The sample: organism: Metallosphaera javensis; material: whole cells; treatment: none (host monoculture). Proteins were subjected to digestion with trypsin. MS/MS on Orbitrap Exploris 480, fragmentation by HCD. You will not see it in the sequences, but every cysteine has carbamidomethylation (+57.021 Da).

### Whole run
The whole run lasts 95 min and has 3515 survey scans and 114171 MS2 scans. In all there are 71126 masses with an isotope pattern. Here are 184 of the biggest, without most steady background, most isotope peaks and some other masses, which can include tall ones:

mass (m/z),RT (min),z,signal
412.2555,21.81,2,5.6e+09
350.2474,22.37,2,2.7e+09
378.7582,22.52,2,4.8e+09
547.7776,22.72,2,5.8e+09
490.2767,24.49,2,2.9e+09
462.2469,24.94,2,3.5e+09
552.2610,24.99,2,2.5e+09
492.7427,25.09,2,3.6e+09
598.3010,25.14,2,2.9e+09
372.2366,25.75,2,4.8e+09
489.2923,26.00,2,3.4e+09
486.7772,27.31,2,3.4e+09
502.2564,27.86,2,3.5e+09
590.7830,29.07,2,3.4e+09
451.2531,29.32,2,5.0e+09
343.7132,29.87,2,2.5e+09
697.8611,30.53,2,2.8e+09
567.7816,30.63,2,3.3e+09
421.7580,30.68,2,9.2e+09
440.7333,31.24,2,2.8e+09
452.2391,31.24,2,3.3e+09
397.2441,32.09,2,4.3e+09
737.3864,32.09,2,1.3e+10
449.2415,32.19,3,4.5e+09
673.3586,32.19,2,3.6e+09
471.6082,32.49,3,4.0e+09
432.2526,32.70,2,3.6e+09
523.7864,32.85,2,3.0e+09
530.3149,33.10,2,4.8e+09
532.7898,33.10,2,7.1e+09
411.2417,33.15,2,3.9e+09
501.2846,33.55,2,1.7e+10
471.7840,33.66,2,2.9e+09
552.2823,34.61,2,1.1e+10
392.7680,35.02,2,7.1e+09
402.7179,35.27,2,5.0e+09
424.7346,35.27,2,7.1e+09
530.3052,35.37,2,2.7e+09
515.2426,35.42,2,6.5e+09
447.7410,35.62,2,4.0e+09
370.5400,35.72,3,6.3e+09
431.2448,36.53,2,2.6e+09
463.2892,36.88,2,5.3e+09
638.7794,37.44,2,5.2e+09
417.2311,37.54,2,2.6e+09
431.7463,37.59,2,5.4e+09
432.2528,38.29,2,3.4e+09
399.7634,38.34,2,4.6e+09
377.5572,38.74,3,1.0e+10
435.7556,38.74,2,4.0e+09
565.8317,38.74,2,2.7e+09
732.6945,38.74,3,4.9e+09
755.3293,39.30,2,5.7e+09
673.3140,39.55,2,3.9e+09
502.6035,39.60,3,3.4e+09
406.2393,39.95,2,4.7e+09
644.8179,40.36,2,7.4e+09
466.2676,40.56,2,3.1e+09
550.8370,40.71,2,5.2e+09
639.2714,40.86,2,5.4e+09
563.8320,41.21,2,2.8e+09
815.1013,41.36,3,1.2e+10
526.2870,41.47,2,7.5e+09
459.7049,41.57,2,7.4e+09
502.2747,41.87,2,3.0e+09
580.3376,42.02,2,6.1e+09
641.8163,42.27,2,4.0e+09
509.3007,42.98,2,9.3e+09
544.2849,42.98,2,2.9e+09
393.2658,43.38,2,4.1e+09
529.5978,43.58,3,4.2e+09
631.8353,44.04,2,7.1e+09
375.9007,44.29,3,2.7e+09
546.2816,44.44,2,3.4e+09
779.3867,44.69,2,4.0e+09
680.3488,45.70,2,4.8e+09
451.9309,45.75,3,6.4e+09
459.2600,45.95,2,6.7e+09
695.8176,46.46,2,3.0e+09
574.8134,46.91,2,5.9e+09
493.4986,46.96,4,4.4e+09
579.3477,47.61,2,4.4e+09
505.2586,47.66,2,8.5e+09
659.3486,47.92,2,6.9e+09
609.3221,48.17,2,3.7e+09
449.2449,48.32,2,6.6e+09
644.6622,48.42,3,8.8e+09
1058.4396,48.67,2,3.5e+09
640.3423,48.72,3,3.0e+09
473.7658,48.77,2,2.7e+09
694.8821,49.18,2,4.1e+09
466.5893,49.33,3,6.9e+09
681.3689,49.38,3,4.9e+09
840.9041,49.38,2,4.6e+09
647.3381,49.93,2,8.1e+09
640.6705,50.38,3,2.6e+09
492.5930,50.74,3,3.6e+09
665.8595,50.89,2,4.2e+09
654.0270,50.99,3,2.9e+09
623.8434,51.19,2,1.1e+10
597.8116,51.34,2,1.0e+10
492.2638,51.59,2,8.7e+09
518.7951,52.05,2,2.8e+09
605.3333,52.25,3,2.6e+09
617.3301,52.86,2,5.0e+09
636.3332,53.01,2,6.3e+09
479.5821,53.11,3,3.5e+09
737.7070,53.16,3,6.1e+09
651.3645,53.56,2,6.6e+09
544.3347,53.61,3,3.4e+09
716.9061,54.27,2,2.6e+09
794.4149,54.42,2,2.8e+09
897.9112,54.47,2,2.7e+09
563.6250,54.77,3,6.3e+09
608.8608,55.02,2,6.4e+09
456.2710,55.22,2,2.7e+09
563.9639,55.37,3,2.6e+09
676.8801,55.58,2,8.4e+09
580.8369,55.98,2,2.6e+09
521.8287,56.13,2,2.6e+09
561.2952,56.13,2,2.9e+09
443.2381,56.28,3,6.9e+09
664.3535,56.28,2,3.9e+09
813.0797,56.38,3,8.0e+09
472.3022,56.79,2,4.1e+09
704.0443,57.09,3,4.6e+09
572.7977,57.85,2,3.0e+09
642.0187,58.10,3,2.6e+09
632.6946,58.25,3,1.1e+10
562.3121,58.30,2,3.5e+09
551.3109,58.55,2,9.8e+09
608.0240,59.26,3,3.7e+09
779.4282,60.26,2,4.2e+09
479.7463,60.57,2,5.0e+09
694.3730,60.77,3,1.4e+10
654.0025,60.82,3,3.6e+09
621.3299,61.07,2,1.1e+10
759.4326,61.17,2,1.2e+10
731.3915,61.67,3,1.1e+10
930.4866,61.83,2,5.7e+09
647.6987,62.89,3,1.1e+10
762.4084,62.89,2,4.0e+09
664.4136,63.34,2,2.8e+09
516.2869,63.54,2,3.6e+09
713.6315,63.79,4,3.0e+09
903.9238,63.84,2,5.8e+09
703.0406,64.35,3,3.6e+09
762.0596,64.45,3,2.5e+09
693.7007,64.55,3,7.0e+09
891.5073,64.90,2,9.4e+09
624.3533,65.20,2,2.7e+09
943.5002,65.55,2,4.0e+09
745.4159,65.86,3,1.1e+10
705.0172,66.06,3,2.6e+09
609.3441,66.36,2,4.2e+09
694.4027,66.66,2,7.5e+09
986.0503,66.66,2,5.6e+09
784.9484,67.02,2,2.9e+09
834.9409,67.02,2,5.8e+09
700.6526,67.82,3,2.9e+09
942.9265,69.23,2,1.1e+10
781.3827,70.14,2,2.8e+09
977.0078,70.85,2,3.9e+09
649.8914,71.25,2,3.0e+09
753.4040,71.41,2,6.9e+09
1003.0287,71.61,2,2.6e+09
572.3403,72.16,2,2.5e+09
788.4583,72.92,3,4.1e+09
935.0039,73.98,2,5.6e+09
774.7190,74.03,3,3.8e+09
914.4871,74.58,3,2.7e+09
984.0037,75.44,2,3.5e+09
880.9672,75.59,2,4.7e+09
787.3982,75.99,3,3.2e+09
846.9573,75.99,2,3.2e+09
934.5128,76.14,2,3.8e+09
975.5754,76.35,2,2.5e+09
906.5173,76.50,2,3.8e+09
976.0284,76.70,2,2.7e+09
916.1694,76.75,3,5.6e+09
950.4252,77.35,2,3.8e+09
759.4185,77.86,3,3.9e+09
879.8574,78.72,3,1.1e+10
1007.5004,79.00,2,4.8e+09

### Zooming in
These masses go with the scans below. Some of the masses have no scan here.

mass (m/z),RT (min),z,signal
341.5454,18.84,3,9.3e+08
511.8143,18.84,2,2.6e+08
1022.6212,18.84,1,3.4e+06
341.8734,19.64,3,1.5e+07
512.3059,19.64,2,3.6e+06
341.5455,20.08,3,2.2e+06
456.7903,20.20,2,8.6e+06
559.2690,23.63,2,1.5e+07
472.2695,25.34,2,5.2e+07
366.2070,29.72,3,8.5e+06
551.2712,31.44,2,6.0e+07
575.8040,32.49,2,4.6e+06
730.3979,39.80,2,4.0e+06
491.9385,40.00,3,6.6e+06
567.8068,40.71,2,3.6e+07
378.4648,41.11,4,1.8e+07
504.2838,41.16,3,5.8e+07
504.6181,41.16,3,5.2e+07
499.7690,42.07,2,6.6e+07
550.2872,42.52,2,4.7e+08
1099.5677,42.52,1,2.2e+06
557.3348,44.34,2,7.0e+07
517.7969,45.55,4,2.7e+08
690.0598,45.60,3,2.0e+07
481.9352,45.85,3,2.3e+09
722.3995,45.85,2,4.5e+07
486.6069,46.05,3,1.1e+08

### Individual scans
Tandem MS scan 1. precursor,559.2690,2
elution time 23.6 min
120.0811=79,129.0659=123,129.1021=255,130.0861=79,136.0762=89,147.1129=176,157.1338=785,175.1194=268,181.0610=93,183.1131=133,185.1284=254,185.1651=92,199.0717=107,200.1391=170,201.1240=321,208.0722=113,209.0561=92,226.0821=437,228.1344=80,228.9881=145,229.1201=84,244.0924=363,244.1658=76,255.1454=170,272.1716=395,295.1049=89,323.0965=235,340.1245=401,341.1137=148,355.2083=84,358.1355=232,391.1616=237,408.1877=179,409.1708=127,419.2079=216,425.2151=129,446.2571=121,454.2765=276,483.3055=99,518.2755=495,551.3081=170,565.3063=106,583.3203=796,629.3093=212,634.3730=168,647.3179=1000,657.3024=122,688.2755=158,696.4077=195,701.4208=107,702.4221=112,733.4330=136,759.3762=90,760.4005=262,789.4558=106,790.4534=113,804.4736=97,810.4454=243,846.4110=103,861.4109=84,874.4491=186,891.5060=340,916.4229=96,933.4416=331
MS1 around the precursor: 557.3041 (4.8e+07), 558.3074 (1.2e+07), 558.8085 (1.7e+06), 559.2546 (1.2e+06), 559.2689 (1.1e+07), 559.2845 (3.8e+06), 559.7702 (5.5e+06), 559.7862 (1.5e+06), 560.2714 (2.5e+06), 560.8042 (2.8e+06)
First choice: ENNIEVM(+15.99)PR
Confidence: 0.99
Peak identities: y1 at 175.1194, y2 at 272.1716, y3 at 419.2079, y4 at 518.2755, y5 at 647.3179, y6 at 760.4005, y7 at 874.4491, b2 at 244.0924, b3 at 358.1355, y2-NH3 at 255.1454, y3-CH4SO at 355.2083, y4-CH4SO at 454.2765, y5-CH4SO at 583.3203, y5-H2O at 629.3093, y6-CH4SO at 696.4077, y7-CH4SO at 810.4454, b2-H2O at 226.0821, b3-H2O at 340.1245

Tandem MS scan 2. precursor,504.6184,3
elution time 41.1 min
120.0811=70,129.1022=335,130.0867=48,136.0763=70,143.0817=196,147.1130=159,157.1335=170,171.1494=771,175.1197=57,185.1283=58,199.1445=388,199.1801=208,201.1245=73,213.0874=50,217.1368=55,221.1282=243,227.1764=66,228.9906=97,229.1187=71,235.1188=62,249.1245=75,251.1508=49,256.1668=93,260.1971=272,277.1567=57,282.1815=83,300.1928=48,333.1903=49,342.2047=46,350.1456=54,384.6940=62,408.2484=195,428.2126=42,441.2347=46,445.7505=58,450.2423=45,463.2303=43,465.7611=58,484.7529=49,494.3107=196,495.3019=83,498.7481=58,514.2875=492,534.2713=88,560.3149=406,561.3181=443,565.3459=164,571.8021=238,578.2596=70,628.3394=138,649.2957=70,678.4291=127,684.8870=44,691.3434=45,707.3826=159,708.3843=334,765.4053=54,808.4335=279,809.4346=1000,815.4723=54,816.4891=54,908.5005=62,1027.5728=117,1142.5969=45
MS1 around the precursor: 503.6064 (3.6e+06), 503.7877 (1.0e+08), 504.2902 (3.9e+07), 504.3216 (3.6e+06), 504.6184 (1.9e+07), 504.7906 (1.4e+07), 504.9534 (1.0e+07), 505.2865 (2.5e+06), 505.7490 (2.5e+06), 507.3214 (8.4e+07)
First choice: AAIIDPDHLAPHLK picked at isotope +1
Confidence: 0.99
Peak identities: y1 at 147.1130, y2 at 260.1971, y4 at 494.3107, y5 at 565.3459, y6 at 678.4291, y7^2+ at 408.2484, y8^2+ at 465.7611, y9 at 1027.5728, y9^2+ at 514.2875, y10 at 1142.5969, y10^2+ at 571.8021, y11^2+ at 628.3394, y12^2+ at 684.8870, b2 at 143.0817, b3 at 256.1668, y1-H2O at 129.1022, y1-NH3 at 130.0867, internal LAP at 282.1815, internal IID at 342.2047, internal PDH at 350.1456, internal PDHL at 463.2303, internal PDHLA at 534.2713

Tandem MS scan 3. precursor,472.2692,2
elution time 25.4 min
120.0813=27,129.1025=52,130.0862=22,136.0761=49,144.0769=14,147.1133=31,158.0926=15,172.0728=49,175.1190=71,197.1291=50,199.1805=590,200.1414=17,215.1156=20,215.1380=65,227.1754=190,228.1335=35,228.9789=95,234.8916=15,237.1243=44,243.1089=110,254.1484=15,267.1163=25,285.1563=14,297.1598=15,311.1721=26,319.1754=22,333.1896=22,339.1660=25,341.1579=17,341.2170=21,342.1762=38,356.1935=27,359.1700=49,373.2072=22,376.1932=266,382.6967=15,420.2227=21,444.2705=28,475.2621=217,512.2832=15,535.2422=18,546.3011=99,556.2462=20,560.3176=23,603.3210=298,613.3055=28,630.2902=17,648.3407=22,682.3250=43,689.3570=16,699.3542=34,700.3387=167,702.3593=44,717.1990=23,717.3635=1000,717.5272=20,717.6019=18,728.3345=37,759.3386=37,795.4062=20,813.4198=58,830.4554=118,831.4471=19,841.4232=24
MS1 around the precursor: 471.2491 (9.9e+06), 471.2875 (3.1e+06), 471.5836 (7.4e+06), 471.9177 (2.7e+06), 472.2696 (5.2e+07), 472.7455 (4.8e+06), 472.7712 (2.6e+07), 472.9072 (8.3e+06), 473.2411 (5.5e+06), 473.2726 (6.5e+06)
First choice: LLNGAVGGSR
Confidence: 0.99
Peak identities: y1 at 175.1190, y3 at 319.1754, y4 at 376.1932, y5 at 475.2621, y6 at 546.3011, y7 at 603.3210, y8 at 717.3635, y9 at 830.4554, b2 at 227.1754, b3 at 341.2170, y1-NH3 at 158.0926, y4-NH3 at 359.1700, y8-H2O at 699.3542, y8-NH3 at 700.3387, y9-NH3 at 813.4198, a2 at 199.1805, internal NG-CO at 144.0769, internal NG at 172.0728, internal LN-CO at 200.1414, internal LN at 228.1335, internal NGA at 243.1089, internal LNG at 285.1563, internal NGAV at 342.1762, internal LNGA at 356.1935

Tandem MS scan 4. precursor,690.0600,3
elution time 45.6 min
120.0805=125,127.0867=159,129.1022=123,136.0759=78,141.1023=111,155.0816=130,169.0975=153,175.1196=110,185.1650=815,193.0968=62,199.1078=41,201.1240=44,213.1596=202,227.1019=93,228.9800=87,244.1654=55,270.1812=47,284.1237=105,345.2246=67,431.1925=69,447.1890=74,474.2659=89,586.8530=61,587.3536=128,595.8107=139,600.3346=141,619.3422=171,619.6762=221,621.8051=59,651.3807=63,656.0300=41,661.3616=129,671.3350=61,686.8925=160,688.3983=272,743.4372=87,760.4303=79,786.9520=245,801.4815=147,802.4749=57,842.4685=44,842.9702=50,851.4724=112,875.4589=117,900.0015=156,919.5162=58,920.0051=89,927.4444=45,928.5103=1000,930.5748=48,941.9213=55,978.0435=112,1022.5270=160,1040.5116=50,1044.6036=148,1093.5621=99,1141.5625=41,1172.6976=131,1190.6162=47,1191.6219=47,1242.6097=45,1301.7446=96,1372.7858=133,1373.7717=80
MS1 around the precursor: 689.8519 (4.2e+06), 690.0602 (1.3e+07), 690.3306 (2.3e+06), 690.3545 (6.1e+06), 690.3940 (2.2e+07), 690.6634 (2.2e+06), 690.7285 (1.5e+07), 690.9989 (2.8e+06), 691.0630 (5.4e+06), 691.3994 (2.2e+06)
First choice: LVGPESLAEKDKLTLEVAR
Confidence: 0.99
Peak identities: y1 at 175.1196, y3 at 345.2246, y4 at 474.2659, y5 at 587.3536, y6 at 688.3983, y7 at 801.4815, y9 at 1044.6036, y10 at 1172.6976, y10^2+ at 586.8530, y11 at 1301.7446, y11^2+ at 651.3807, y12 at 1372.7858, y12^2+ at 686.8925, y13^2+ at 743.4372, y14^2+ at 786.9520, y15^2+ at 851.4724, y16^2+ at 900.0015, y16^3+ at 600.3346, y17^2+ at 928.5103, y17^3+ at 619.3422, y18^2+ at 978.0435, b2 at 213.1596, b3 at 270.1812, y15-H2O^2+ at 842.4685, y17-NH3^2+ at 920.0051, a2 at 185.1650, internal GP-CO at 127.0867, internal GP at 155.0816, internal PE-CO at 199.1078, internal SL at 201.1240, internal PE at 227.1019, internal GPE at 284.1237, y17^3+ isotope at 619.6762, y15-H2O^2+ isotope at 842.9702

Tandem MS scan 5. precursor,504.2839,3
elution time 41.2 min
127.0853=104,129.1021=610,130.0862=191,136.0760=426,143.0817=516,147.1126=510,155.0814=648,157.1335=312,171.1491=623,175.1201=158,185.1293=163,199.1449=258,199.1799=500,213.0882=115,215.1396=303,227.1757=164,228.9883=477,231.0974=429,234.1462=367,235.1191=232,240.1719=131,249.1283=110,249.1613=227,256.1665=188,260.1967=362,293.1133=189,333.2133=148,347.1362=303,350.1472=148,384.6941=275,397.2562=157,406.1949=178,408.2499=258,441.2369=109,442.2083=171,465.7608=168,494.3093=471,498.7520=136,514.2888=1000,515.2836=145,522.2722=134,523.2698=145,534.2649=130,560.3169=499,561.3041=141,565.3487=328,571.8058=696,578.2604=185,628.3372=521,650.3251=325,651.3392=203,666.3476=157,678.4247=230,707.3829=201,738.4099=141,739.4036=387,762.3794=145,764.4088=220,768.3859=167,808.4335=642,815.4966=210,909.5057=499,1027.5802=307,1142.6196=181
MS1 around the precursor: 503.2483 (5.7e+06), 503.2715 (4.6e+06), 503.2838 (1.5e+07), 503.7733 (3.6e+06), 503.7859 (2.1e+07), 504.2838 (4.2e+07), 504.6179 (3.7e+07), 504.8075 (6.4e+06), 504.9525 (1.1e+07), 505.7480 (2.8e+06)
First choice: AAIIDPDHLAPHLK
Confidence: 0.99
Peak identities: y1 at 147.1126, y2 at 260.1967, y3 at 397.2562, y4 at 494.3093, y5 at 565.3487, y6 at 678.4247, y7 at 815.4966, y7^2+ at 408.2499, y8^2+ at 465.7608, y9 at 1027.5802, y9^2+ at 514.2888, y10^2+ at 571.8058, y11^2+ at 628.3372, b2 at 143.0817, b3 at 256.1665, y1-H2O at 129.1021, y1-NH3 at 130.0862, internal PDH at 350.1472, internal PDHLA at 534.2649

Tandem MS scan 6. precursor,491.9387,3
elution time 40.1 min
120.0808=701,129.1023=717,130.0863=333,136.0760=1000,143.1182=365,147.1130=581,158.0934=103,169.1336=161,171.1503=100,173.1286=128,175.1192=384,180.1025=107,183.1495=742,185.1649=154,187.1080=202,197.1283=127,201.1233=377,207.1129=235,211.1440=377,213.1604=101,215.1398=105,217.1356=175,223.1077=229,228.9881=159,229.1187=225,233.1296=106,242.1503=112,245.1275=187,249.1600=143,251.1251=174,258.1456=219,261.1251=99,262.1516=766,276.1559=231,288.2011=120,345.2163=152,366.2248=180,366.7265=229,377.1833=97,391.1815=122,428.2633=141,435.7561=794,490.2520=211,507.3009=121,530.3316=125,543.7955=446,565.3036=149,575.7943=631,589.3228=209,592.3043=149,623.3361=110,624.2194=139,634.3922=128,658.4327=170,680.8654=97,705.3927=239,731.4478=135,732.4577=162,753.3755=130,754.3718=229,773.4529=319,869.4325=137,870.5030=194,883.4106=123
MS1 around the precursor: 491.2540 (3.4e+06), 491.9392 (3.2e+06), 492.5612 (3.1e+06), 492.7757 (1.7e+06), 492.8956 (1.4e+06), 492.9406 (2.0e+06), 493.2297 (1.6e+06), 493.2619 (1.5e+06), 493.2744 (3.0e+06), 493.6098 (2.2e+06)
First choice: IPLPLK(+14.02)PDM(+15.99)YEK
Confidence: 0.20
Other possibilities: IPLPLKPD(+14.02)M(+15.99)YEK 0.15; none of these 0.65
Peak identities, assuming the first: y1 at 147.1130, y2 at 276.1559, y9^2+ at 575.7943, y11^2+ at 680.8654, b2 at 211.1440, y1-H2O at 129.1023, y1-NH3 at 130.0863, y2-H2O at 258.1456, y9-CH4SO^2+ at 543.7955, y10-H2O^2+ at 623.3361, a2 at 183.1495, imm Y at 136.0760

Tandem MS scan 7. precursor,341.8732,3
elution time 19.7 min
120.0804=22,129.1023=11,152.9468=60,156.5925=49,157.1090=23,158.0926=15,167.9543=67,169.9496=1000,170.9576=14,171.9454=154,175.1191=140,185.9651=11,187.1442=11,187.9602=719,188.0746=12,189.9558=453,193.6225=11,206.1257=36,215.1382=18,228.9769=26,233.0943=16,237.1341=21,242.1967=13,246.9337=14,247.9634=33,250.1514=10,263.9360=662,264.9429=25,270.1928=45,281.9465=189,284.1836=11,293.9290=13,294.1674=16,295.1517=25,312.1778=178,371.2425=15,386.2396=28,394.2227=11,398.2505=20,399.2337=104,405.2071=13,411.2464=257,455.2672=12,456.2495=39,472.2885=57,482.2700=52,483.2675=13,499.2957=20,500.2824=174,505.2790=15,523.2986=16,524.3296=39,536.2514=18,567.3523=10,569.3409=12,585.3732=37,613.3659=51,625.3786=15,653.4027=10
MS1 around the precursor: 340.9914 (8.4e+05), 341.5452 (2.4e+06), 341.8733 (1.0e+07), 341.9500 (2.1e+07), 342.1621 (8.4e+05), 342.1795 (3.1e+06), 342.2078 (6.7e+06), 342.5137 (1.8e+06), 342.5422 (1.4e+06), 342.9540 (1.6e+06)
First choice: RLQ(+0.98)TIVHR
Confidence: 0.99
Peak identities: y1 at 175.1191, y2 at 312.1778, y2^2+ at 156.5925, y3 at 411.2464, y3^2+ at 206.1257, y4 at 524.3296, y5 at 625.3786, b2 at 270.1928, b3 at 399.2337, b4 at 500.2824, b5 at 613.3659, y1-H2O at 157.1090, y1-NH3 at 158.0926, y2-H2O at 294.1674, y2-NH3 at 295.1517, y3-NH3 at 394.2227, b4-H2O at 482.2700, a2 at 242.1967, a3 at 371.2425, a4 at 472.2885, a5 at 585.3732

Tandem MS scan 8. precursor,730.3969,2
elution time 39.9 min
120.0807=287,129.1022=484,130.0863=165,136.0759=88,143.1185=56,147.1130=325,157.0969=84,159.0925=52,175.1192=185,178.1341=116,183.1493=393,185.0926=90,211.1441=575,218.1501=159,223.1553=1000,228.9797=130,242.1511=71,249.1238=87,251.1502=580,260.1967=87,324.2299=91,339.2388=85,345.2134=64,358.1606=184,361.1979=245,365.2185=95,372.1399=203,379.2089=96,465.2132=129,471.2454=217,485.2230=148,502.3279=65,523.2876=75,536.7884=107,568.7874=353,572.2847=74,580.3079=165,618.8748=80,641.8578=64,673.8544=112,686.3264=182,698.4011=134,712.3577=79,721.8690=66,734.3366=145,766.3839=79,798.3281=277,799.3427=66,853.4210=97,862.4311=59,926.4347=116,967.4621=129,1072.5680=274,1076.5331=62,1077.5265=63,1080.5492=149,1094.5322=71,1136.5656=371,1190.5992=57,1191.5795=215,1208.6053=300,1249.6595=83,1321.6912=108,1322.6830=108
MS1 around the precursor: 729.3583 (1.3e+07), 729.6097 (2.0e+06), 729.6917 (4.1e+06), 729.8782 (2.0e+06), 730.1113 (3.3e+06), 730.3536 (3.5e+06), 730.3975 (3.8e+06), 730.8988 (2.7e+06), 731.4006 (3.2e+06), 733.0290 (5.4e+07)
First choice: IPLPLKPDM(+15.99)YEK
Confidence: 0.99
Peak identities: y1 at 147.1130, y6 at 798.3281, y7 at 926.4347, y9 at 1136.5656, y9^2+ at 568.7874, y10 at 1249.6595, y11^2+ at 673.8544, b2 at 211.1441, b3 at 324.2299, y1-H2O at 129.1022, y1-NH3 at 130.0863, y6-CH4SO at 734.3366, y7-CH4SO at 862.4311, y9-CH4SO at 1072.5680, y9-CH4SO^2+ at 536.7884, y11-CH4SO^2+ at 641.8578, a2 at 183.1493, precursor-CH4SO^2+ at 698.4011, internal PLK at 339.2388, imm Y at 136.0759
Likely also present: HIQLNSWGGTFAK, 2+, precursor 729.88. Ions: y2 at 218.1501, b2 at 251.1502, y3 at 365.2185, b3 at 379.2089, y5 at 523.2876, y6 at 580.3079, y8 at 853.4210, y9 at 967.4621, y10 at 1080.5492, b10 at 1094.5322, y11 at 1208.6053, y12 at 1321.6912

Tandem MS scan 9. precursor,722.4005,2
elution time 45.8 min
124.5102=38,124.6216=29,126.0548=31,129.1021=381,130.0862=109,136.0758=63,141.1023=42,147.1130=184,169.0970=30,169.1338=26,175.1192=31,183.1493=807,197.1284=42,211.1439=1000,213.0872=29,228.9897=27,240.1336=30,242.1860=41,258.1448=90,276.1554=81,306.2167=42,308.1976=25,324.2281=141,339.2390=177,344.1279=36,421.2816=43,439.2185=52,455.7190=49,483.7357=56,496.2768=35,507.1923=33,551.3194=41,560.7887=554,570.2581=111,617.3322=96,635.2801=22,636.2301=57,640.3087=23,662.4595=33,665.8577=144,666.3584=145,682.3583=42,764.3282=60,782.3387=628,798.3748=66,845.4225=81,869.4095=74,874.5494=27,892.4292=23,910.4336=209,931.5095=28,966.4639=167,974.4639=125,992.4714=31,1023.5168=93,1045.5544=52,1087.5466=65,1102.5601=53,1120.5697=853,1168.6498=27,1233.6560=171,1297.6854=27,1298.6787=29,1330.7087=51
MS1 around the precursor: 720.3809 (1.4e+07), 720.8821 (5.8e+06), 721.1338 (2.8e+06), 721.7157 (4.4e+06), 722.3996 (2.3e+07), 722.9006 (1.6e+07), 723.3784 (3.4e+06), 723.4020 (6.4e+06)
Compared with scan 8, this peptide measures about 15.99 Da lighter. The peaks in common include that scan's b2, b3 and y1. Moved by the same mass, divided by the ion's charge: that scan's y6 to 782.3387, y7 to 910.4336, y9 to 1120.5697, y9^2+ to 560.7887, y10 to 1233.6560.
First choice: IPLPLKPDMYEK
Confidence: 0.99
Peak identities: y1 at 147.1130, y2 at 276.1554, y3 at 439.2185, y4 at 570.2581, y6 at 782.3387, y7 at 910.4336, y7^2+ at 455.7190, y8 at 1023.5168, y9 at 1120.5697, y9^2+ at 560.7887, y10 at 1233.6560, y10^2+ at 617.3322, y11 at 1330.7087, y11^2+ at 665.8577, b2 at 211.1439, b3 at 324.2281, b4 at 421.2816, b6 at 662.4595, b10 at 1168.6498, b11 at 1297.6854, y1-H2O at 129.1021, y1-NH3 at 130.0862, y2-H2O at 258.1448, y6-H2O at 764.3282, y7-H2O at 892.4292, y9-H2O at 1102.5601, b3-H2O at 306.2167, a2 at 183.1493, internal PD at 213.0872, internal PLP at 308.1976, internal PLK at 339.2390, internal PDM at 344.1279, internal PDMY at 507.1923, internal PLKPD at 551.3194, internal PDMYE at 636.2301, internal PLKPDM at 682.3583, imm Y at 136.0758, y11^2+ isotope at 666.3584, b11 isotope at 1298.6787
Likely also present: IKVTWGDSEAIPAGTGTYGSR, 3+, precursor 722.70. Ions: y1 at 175.1192, b2 at 242.1860, y6 at 640.3087, y8 at 798.3748, y9 at 869.4095, y10 at 966.4639, b10 at 1087.5466

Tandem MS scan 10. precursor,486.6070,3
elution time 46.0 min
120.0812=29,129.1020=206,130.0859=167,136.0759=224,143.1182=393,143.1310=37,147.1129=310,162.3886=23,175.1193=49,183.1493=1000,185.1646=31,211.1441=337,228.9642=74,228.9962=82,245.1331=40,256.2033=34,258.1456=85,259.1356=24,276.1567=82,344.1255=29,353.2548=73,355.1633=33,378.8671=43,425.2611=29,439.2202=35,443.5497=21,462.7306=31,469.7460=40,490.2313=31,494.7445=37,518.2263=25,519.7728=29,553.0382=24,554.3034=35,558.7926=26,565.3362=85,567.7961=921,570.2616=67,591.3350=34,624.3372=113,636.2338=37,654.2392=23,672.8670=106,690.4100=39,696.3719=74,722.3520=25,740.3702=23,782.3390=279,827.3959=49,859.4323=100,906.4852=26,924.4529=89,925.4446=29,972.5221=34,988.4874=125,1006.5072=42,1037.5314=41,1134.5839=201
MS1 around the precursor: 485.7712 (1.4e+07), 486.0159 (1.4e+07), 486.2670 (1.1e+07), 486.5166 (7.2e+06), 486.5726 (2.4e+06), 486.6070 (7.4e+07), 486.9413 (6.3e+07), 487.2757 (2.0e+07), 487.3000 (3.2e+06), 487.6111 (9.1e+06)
Against scan 9, the neutral mass is about 14.01 Da heavier. Recurring here: that scan's b2, y1, y2, y3, y4 and y6. Moved by the same mass, divided by the ion's charge: scan 9's y7 to 924.4529, y7^2+ to 462.7306, y8 to 1037.5314, y9 to 1134.5839, y9^2+ to 567.7961.
First choice: IPLPLK(+14.02)PDMYEK
Confidence: 0.90
Peak identities: y1 at 147.1129, y2 at 276.1567, y3 at 439.2202, y4 at 570.2616, y6 at 782.3390, y7 at 924.4529, y7^2+ at 462.7306, y8 at 1037.5314, y9 at 1134.5839, y9^2+ at 567.7961, y9^3+ at 378.8671, y10^2+ at 624.3372, y11^2+ at 672.8670, b2 at 211.1441, y1-H2O at 129.1020, y1-NH3 at 130.0859, y2-H2O at 258.1456, y9-H2O^2+ at 558.7926, a2 at 183.1493, internal LK(+14.02) at 256.2033, internal PDM at 344.1255, internal PLK(+14.02) at 353.2548, internal PLK(+14.02)PD at 565.3362, internal PDMYE at 636.2338, internal PLK(+14.02)PDM at 696.3719, imm Y at 136.0759

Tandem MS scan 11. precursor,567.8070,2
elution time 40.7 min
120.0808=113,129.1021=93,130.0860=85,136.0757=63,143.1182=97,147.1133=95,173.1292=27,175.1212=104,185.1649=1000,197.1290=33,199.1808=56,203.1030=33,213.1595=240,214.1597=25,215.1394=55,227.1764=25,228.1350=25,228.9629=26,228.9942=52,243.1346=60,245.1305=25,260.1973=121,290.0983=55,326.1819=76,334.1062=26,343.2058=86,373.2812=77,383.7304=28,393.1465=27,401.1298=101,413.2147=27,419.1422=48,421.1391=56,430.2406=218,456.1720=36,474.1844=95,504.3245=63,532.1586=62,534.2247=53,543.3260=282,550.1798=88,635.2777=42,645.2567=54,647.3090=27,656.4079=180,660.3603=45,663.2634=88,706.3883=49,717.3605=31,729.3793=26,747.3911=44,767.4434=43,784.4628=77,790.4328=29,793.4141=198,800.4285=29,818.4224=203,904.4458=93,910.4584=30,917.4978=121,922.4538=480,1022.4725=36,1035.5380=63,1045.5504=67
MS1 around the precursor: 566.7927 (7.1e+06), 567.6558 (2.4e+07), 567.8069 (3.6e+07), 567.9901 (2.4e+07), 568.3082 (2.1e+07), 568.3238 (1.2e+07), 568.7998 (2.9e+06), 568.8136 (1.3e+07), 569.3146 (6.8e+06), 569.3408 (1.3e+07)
First choice: VIESSDMILK
Confidence: 0.99
Peak identities: y1 at 147.1133, y2 at 260.1973, y3 at 373.2812, y4 at 504.3245, y6 at 706.3883, y7 at 793.4141, y8 at 922.4538, y9 at 1035.5380, b2 at 213.1595, y1-H2O at 129.1021, y1-NH3 at 130.0860, y8-H2O at 904.4458, a2 at 185.1649, internal IL-CO at 199.1808, internal IE-CO at 215.1394, internal IL at 227.1764, internal IE at 243.1346, internal MI at 245.1305, internal SSD at 290.0983, internal SDM at 334.1062, internal ESSD at 419.1422, internal SSDM at 421.1391

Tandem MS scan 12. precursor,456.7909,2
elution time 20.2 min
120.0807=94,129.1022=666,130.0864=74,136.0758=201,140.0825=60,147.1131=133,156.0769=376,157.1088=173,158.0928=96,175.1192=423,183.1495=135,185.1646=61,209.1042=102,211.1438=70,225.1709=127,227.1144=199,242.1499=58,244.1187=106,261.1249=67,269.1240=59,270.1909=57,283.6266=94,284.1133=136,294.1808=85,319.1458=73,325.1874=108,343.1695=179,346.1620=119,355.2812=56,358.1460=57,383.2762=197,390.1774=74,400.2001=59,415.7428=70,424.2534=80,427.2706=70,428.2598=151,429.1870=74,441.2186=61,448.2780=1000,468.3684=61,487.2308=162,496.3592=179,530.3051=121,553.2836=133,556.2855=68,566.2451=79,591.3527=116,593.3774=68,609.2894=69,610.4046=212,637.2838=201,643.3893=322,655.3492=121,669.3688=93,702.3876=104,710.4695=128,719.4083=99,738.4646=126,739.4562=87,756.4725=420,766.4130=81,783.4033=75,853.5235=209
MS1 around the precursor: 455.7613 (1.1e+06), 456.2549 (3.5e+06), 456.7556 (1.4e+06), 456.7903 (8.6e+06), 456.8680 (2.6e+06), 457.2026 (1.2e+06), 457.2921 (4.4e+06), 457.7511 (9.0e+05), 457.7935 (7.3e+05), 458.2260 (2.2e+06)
First choice: RIIINQR
Confidence: 0.99
Peak identities: y1 at 175.1192, y4 at 530.3051, y5 at 643.3893, y6 at 756.4725, b2 at 270.1909, b3 at 383.2762, b4 at 496.3592, b5 at 610.4046, b6 at 738.4646, y1-H2O at 157.1088, y1-NH3 at 158.0928, b5-NH3 at 593.3774, a3 at 355.2812, a4 at 468.3684, a6 at 710.4695, precursor-NH3^2+ at 448.2780

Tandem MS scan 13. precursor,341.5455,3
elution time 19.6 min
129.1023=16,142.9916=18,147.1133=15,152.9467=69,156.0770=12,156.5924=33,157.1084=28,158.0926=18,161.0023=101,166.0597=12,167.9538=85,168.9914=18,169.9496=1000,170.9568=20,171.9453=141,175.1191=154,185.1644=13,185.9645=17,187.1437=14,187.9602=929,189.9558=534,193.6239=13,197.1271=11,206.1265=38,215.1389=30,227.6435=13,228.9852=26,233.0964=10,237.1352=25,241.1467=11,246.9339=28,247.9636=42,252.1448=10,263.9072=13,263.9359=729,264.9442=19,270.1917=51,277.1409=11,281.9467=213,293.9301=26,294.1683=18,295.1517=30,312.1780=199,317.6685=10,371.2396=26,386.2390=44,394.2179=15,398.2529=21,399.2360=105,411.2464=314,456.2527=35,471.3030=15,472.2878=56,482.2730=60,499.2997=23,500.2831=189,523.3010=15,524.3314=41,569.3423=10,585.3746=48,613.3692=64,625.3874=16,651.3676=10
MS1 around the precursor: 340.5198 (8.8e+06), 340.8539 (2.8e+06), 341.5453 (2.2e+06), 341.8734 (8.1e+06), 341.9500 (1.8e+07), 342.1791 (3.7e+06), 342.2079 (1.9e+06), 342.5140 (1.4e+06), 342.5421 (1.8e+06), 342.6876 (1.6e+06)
Against scan 7, this peptide measures about 0.98 Da lighter. Shared peaks include scan 7's b2, y1, y2, y2^2+, y3, y3^2+ and y4. Shifted by that mass: that scan's b3 to 398.2529, b4 to 499.2997.
First choice: RLQTIVHR
Confidence: 0.99
Peak identities: y1 at 175.1191, y2 at 312.1780, y2^2+ at 156.5924, y3 at 411.2464, y3^2+ at 206.1265, y4 at 524.3314, b2 at 270.1917, b3 at 398.2529, b4 at 499.2997, y1-H2O at 157.1084, y1-NH3 at 158.0926, y2-H2O at 294.1683, y2-NH3 at 295.1517, y3-NH3 at 394.2179, b4-NH3 at 482.2730, b4-H2O^2+ at 241.1467, a4 at 471.3030

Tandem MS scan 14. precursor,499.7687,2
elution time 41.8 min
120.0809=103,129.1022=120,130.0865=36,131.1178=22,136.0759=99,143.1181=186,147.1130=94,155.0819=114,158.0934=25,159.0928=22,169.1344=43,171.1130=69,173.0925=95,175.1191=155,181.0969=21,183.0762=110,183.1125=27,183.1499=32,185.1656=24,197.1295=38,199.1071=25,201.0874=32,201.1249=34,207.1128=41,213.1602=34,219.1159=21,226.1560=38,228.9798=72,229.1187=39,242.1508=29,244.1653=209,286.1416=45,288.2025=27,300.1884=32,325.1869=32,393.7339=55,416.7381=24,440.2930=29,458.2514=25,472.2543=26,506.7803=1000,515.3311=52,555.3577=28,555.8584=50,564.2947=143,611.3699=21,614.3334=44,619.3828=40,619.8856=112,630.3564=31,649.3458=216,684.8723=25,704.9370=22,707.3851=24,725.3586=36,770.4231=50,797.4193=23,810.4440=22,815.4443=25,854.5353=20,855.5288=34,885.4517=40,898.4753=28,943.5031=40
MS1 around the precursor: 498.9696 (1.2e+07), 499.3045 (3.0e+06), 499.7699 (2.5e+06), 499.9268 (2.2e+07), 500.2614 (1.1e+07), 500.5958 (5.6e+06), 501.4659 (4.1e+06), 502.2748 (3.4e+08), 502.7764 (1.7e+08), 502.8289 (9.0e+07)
First choice: LDGVYIYR
Confidence: 0.90
Peak identities: y1 at 175.1191, y4 at 614.3334, y6 at 770.4231, y7 at 885.4517, b2 at 229.1187, b3 at 286.1416, y1-NH3 at 158.0934, a2 at 201.1249, imm Y at 136.0759

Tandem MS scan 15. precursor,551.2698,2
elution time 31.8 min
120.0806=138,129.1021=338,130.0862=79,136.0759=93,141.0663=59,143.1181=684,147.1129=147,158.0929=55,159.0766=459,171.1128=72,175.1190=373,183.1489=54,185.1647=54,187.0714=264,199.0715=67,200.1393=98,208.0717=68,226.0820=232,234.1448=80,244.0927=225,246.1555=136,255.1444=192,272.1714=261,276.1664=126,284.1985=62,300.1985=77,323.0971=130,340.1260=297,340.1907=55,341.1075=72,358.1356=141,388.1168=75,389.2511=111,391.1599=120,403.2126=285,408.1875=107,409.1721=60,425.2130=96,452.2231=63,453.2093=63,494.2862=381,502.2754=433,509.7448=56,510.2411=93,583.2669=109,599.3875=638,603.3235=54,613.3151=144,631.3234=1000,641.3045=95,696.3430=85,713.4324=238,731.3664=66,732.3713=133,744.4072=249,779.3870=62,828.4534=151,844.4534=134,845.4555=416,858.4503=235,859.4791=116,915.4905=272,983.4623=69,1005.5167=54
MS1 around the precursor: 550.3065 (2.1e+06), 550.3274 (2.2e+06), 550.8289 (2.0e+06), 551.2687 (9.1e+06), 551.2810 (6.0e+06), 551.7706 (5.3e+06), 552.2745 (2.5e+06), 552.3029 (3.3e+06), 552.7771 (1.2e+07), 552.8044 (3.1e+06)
Compared with scan 1, this peptide measures about 16.00 Da lighter. Recurring here: scan 1's b2, b3, y1 and y2. Moved by the same mass: scan 1's y3 to 403.2126, y4 to 502.2754, y5 to 631.3234, y6 to 744.4072, y7 to 858.4503.
First choice: ENNIEVMPR
Confidence: 0.99
Peak identities: y1 at 175.1190, y2 at 272.1714, y3 at 403.2126, y4 at 502.2754, y5 at 631.3234, y6 at 744.4072, y7 at 858.4503, b2 at 244.0927, b3 at 358.1356, y1-NH3 at 158.0929, y2-NH3 at 255.1444, y5-H2O at 613.3151, b2-H2O at 226.0820, b3-H2O at 340.1260, b3-NH3 at 341.1075, b4-H2O at 453.2093

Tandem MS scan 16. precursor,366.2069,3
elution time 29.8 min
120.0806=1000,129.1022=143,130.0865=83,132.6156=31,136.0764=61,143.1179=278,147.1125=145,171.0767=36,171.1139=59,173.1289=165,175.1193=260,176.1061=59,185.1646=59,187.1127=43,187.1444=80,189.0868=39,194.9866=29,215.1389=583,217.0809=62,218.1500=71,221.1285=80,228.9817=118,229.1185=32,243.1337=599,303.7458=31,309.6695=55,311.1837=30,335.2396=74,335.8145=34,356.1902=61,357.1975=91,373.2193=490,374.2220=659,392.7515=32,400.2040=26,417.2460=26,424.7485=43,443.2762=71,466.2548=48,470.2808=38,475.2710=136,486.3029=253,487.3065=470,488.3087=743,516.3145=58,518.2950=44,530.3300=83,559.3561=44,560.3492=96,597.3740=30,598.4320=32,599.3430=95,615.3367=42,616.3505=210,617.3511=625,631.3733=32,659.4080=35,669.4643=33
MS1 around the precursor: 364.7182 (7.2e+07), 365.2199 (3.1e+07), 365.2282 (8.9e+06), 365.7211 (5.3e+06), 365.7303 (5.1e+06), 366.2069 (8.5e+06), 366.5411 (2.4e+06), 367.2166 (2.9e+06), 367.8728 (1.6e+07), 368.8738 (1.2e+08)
First choice: unidentified

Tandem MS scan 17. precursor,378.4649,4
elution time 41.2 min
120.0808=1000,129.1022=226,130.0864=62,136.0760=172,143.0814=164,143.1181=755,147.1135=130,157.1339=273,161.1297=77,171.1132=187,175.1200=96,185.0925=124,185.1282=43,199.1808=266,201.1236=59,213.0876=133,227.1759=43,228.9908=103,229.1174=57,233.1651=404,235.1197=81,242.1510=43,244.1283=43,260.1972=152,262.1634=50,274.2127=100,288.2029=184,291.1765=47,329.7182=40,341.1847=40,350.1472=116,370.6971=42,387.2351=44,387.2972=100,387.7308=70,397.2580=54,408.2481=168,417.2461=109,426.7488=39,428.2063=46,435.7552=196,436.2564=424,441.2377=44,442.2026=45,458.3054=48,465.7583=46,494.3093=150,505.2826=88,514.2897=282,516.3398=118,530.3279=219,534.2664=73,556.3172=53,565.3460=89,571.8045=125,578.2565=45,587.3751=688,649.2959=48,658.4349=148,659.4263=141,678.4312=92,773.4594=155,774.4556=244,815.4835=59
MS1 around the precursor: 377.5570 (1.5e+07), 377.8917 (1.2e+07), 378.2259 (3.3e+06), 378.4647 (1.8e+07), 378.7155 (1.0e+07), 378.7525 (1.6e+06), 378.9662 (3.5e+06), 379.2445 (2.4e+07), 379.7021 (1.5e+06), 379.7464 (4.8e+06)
Same neutral mass as scan 5, at another charge and at about the same time. Recurring here: scan 5's y4, y5, y6, y7, y7^2+, y8^2+, y9^2+ and y10^2+.
First choice: AAIIDPDHLAPHLK
Confidence: 0.99
Peak identities: y1 at 147.1135, y2 at 260.1972, y3 at 397.2580, y4 at 494.3093, y5 at 565.3460, y6 at 678.4312, y7 at 815.4835, y7^2+ at 408.2481, y8^2+ at 465.7583, y9^2+ at 514.2897, y10^2+ at 571.8045, b2 at 143.0814, y1-H2O at 129.1022, y1-NH3 at 130.0864, y9-H2O^2+ at 505.2826

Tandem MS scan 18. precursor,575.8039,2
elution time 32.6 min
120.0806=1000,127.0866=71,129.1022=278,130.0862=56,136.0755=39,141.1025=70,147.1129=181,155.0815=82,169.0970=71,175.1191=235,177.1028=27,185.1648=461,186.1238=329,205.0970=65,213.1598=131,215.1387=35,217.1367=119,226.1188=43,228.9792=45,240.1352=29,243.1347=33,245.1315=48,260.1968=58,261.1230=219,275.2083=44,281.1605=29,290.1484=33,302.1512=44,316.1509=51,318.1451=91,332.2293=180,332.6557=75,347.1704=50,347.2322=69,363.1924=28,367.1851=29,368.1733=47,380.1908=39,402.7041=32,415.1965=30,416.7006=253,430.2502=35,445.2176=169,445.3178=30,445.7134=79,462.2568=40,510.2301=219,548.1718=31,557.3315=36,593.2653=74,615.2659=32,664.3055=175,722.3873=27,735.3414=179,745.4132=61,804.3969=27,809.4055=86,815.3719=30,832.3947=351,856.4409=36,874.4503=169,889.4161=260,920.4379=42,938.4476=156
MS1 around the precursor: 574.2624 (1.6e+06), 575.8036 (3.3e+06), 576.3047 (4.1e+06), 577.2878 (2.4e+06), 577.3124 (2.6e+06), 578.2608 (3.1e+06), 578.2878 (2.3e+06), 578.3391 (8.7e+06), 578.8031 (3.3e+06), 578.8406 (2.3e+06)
Relative to scan 11, the neutral mass is about 15.99 Da heavier. Recurring here: scan 11's b2, y1 and y2. Shifted by that mass: that scan's y7 to 809.4055, y8 to 938.4476.
First choice: VIESSDM(+15.99)ILK
Confidence: 0.99
Peak identities: y1 at 147.1129, y2 at 260.1968, y7 at 809.4055, y8 at 938.4476, b2 at 213.1598, y1-H2O at 129.1022, y1-NH3 at 130.0862, y7-CH4SO at 745.4132, y8-CH4SO at 874.4503, y8-H2O at 920.4379, a2 at 185.1648

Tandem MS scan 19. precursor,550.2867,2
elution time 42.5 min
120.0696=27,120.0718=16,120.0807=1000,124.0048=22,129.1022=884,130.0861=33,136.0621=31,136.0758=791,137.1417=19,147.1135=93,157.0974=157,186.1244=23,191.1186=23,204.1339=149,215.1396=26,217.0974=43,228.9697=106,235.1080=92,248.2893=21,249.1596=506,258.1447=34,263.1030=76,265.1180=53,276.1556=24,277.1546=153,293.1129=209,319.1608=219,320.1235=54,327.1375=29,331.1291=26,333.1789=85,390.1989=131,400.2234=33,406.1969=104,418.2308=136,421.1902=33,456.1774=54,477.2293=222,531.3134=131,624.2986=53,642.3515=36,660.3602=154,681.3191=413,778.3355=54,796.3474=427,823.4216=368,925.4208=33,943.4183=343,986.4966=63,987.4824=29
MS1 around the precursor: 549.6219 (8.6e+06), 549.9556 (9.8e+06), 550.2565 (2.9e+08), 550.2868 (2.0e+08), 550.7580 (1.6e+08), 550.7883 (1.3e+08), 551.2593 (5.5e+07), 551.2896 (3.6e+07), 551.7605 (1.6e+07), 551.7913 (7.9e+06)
First choice: LYYEIVDGK
Confidence: 0.99
Peak identities: y1 at 147.1135, y2 at 204.1339, y3 at 319.1608, y4 at 418.2308, y5 at 531.3134, y6 at 660.3602, y7 at 823.4216, y8 at 986.4966, b2 at 277.1546, y1-H2O at 129.1022, y1-NH3 at 130.0861, y2-H2O at 186.1244, y4-H2O at 400.2234, y6-H2O at 642.3515, a2 at 249.1596, internal YEI at 406.1969, internal YYE at 456.1774, imm Y at 136.0758
Likely also present: GVFDGFSGGEK, 2+, precursor 550.26. Ions: b2 at 157.0974, y2 at 276.1556, y3 at 333.1789, y4 at 390.1989, y5 at 477.2293, y6 at 624.2986, y7 at 681.3191, y8 at 796.3474, y9 at 943.4183

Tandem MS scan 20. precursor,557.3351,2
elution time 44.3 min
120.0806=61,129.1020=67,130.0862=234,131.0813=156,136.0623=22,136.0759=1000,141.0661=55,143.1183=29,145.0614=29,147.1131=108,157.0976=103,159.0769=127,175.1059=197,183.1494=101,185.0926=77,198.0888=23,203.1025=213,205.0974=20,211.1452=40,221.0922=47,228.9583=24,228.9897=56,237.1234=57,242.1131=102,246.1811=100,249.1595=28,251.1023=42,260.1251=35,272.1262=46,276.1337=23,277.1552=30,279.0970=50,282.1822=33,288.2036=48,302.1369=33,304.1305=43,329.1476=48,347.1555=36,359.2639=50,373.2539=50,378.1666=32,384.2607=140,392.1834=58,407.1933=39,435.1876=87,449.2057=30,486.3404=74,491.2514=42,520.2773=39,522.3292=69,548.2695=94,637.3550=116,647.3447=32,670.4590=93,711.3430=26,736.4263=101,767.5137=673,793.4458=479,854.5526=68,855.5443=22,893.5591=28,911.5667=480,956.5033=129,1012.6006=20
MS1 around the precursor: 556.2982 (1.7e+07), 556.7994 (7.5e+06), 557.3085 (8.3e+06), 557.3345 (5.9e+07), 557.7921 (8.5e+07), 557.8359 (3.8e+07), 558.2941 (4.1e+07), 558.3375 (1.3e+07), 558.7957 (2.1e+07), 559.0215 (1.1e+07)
First choice: TTGSPIAVIVR
Confidence: 0.98
Peak identities: y4 at 486.3404, y6 at 670.4590, y7 at 767.5137, y7^2+ at 384.2607, y8 at 854.5526, y9 at 911.5667, b2 at 203.1025, b3 at 260.1251, b4 at 347.1555, y9-H2O at 893.5591, b2-H2O at 185.0926, b3-H2O at 242.1131, b4-H2O at 329.1476, a2 at 175.1059, internal PIA at 282.1822

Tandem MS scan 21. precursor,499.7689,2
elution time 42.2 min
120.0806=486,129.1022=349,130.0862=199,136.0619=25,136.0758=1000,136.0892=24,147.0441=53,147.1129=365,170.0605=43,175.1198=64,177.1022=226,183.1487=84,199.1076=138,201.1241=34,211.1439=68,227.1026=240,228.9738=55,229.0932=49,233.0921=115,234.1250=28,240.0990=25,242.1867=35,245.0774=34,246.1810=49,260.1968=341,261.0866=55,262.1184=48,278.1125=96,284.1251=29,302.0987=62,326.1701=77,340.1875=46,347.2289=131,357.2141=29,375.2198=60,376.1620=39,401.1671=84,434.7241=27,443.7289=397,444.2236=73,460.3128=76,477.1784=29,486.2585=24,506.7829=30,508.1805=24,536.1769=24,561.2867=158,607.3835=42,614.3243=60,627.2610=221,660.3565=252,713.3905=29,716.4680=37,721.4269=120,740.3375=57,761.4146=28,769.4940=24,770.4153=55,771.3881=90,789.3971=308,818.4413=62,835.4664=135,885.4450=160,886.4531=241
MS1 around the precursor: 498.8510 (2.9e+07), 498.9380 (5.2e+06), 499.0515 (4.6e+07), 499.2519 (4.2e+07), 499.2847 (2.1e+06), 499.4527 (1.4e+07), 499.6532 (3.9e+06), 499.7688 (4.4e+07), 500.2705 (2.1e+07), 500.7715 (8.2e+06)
Same precursor as scan 14 and at about the same time. The peaks in common include that scan's y1, y4, y6 and y7.
First choice: LDGVYIYR
Confidence: 0.99
Peak identities: y1 at 175.1198, y4 at 614.3243, y5 at 713.3905, y6 at 770.4153, y7 at 885.4450, a2 at 201.1241, imm Y at 136.0758

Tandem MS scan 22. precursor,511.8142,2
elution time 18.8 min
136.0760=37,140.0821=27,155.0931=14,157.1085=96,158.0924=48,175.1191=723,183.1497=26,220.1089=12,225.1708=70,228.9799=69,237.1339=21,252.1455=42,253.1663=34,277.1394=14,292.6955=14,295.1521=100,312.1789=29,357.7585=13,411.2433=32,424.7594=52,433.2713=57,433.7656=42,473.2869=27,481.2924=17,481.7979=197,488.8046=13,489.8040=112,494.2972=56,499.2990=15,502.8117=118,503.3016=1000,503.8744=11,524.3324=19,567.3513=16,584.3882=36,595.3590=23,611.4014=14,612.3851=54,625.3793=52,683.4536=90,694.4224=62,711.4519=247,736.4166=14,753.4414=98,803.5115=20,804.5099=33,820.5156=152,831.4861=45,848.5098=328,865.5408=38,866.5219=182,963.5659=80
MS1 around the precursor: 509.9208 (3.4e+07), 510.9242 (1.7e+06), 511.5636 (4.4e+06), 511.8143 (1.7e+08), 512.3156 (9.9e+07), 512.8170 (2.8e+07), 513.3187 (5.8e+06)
Same neutral mass as scan 13, in a different charge state. The peaks in common include that scan's b4, y1, y2, y3 and y4.
First choice: RLQTIVHR
Confidence: 0.99
Peak identities: y1 at 175.1191, y2 at 312.1789, y3 at 411.2433, y4 at 524.3324, y5 at 625.3793, y6 at 753.4414, y7 at 866.5219, y7^2+ at 433.7656, b4 at 499.2990, b5 at 612.3851, b6 at 711.4519, b7 at 848.5098, b7^2+ at 424.7594, y1-H2O at 157.1085, y1-NH3 at 158.0924, y2-NH3 at 295.1521, y6-NH3 at 736.4166, b2-NH3 at 253.1663, b4-H2O at 481.2924, b5-NH3 at 595.3590, b6-NH3 at 694.4224, b7-NH3 at 831.4861, a5 at 584.3882, a6 at 683.4536, a7 at 820.5156, precursor-H2O^2+ at 502.8117, precursor-NH3^2+ at 503.3016, internal VH at 237.1339

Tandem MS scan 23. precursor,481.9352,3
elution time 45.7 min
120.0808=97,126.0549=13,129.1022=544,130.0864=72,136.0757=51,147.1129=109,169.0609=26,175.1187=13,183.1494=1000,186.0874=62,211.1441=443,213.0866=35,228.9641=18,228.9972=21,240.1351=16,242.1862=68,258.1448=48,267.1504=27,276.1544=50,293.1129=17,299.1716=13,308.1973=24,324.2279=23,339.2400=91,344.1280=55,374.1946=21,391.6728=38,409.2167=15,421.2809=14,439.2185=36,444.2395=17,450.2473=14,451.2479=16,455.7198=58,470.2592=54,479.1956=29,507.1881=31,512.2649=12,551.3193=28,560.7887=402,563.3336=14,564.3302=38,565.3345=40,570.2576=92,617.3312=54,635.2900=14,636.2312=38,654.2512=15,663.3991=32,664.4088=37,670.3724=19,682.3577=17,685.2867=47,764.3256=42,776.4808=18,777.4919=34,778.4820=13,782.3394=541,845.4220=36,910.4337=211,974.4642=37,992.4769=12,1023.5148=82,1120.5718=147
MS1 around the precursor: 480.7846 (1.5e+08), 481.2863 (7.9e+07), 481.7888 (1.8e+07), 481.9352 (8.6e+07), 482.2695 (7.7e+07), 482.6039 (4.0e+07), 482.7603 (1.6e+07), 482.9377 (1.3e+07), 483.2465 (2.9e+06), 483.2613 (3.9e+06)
Same neutral mass as scan 9, in a different charge state and at about the same time. The peaks in common include that scan's y4, y6, y7, y7^2+, y8, y9, y9^2+ and y10^2+.
First choice: IPLPLKPDMYEK
Confidence: 0.99
Peak identities: y1 at 147.1129, y2 at 276.1544, y3 at 439.2185, y4 at 570.2576, y5 at 685.2867, y6 at 782.3394, y6^2+ at 391.6728, y7 at 910.4337, y7^2+ at 455.7198, y8 at 1023.5148, y8^2+ at 512.2649, y9 at 1120.5718, y9^2+ at 560.7887, y9^3+ at 374.1946, y10^2+ at 617.3312, y11^3+ at 444.2395, b2 at 211.1441, b3 at 324.2279, b4 at 421.2809, y1-H2O at 129.1022, y1-NH3 at 130.0864, y2-H2O at 258.1448, y6-H2O at 764.3256, a2 at 183.1494, internal PD at 213.0866, internal LK at 242.1862, internal YE at 293.1129, internal PLP at 308.1973, internal PLK at 339.2400, internal PDM at 344.1280, internal PDMY at 507.1881, internal PLKPD at 551.3193, internal PDMYE at 636.2312, internal PLKPDM at 682.3577, imm Y at 136.0757

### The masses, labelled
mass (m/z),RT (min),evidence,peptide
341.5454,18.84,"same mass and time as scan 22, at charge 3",RLQTIVHR
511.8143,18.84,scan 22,RLQTIVHR
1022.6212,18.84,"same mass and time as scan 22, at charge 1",RLQTIVHR
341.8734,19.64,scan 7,RLQ(+0.98)TIVHR
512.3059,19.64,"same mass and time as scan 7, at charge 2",RLQ(+0.98)TIVHR
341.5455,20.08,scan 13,RLQTIVHR
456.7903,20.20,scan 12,RIIINQR
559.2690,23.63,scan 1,ENNIEVM(+15.99)PR
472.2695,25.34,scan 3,LLNGAVGGSR
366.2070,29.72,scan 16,unassigned
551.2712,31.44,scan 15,ENNIEVMPR
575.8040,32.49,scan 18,VIESSDM(+15.99)ILK
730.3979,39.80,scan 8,IPLPLKPDM(+15.99)YEK
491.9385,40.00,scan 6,IPLPLK(+14.02)PDM(+15.99)YEK (only a guess)
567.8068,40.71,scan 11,VIESSDMILK
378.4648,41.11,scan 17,AAIIDPDHLAPHLK
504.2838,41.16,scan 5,AAIIDPDHLAPHLK
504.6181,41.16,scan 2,AAIIDPDHLAPHLK picked at isotope +1
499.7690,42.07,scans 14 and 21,LDGVYIYR
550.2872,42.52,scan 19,LYYEIVDGK
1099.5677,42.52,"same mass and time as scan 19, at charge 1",LYYEIVDGK
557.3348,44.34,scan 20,TTGSPIAVIVR
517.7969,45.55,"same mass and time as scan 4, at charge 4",LVGPESLAEKDKLTLEVAR
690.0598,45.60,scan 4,LVGPESLAEKDKLTLEVAR
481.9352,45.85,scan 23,IPLPLKPDMYEK
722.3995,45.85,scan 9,IPLPLKPDMYEK
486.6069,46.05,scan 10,IPLPLK(+14.02)PDMYEK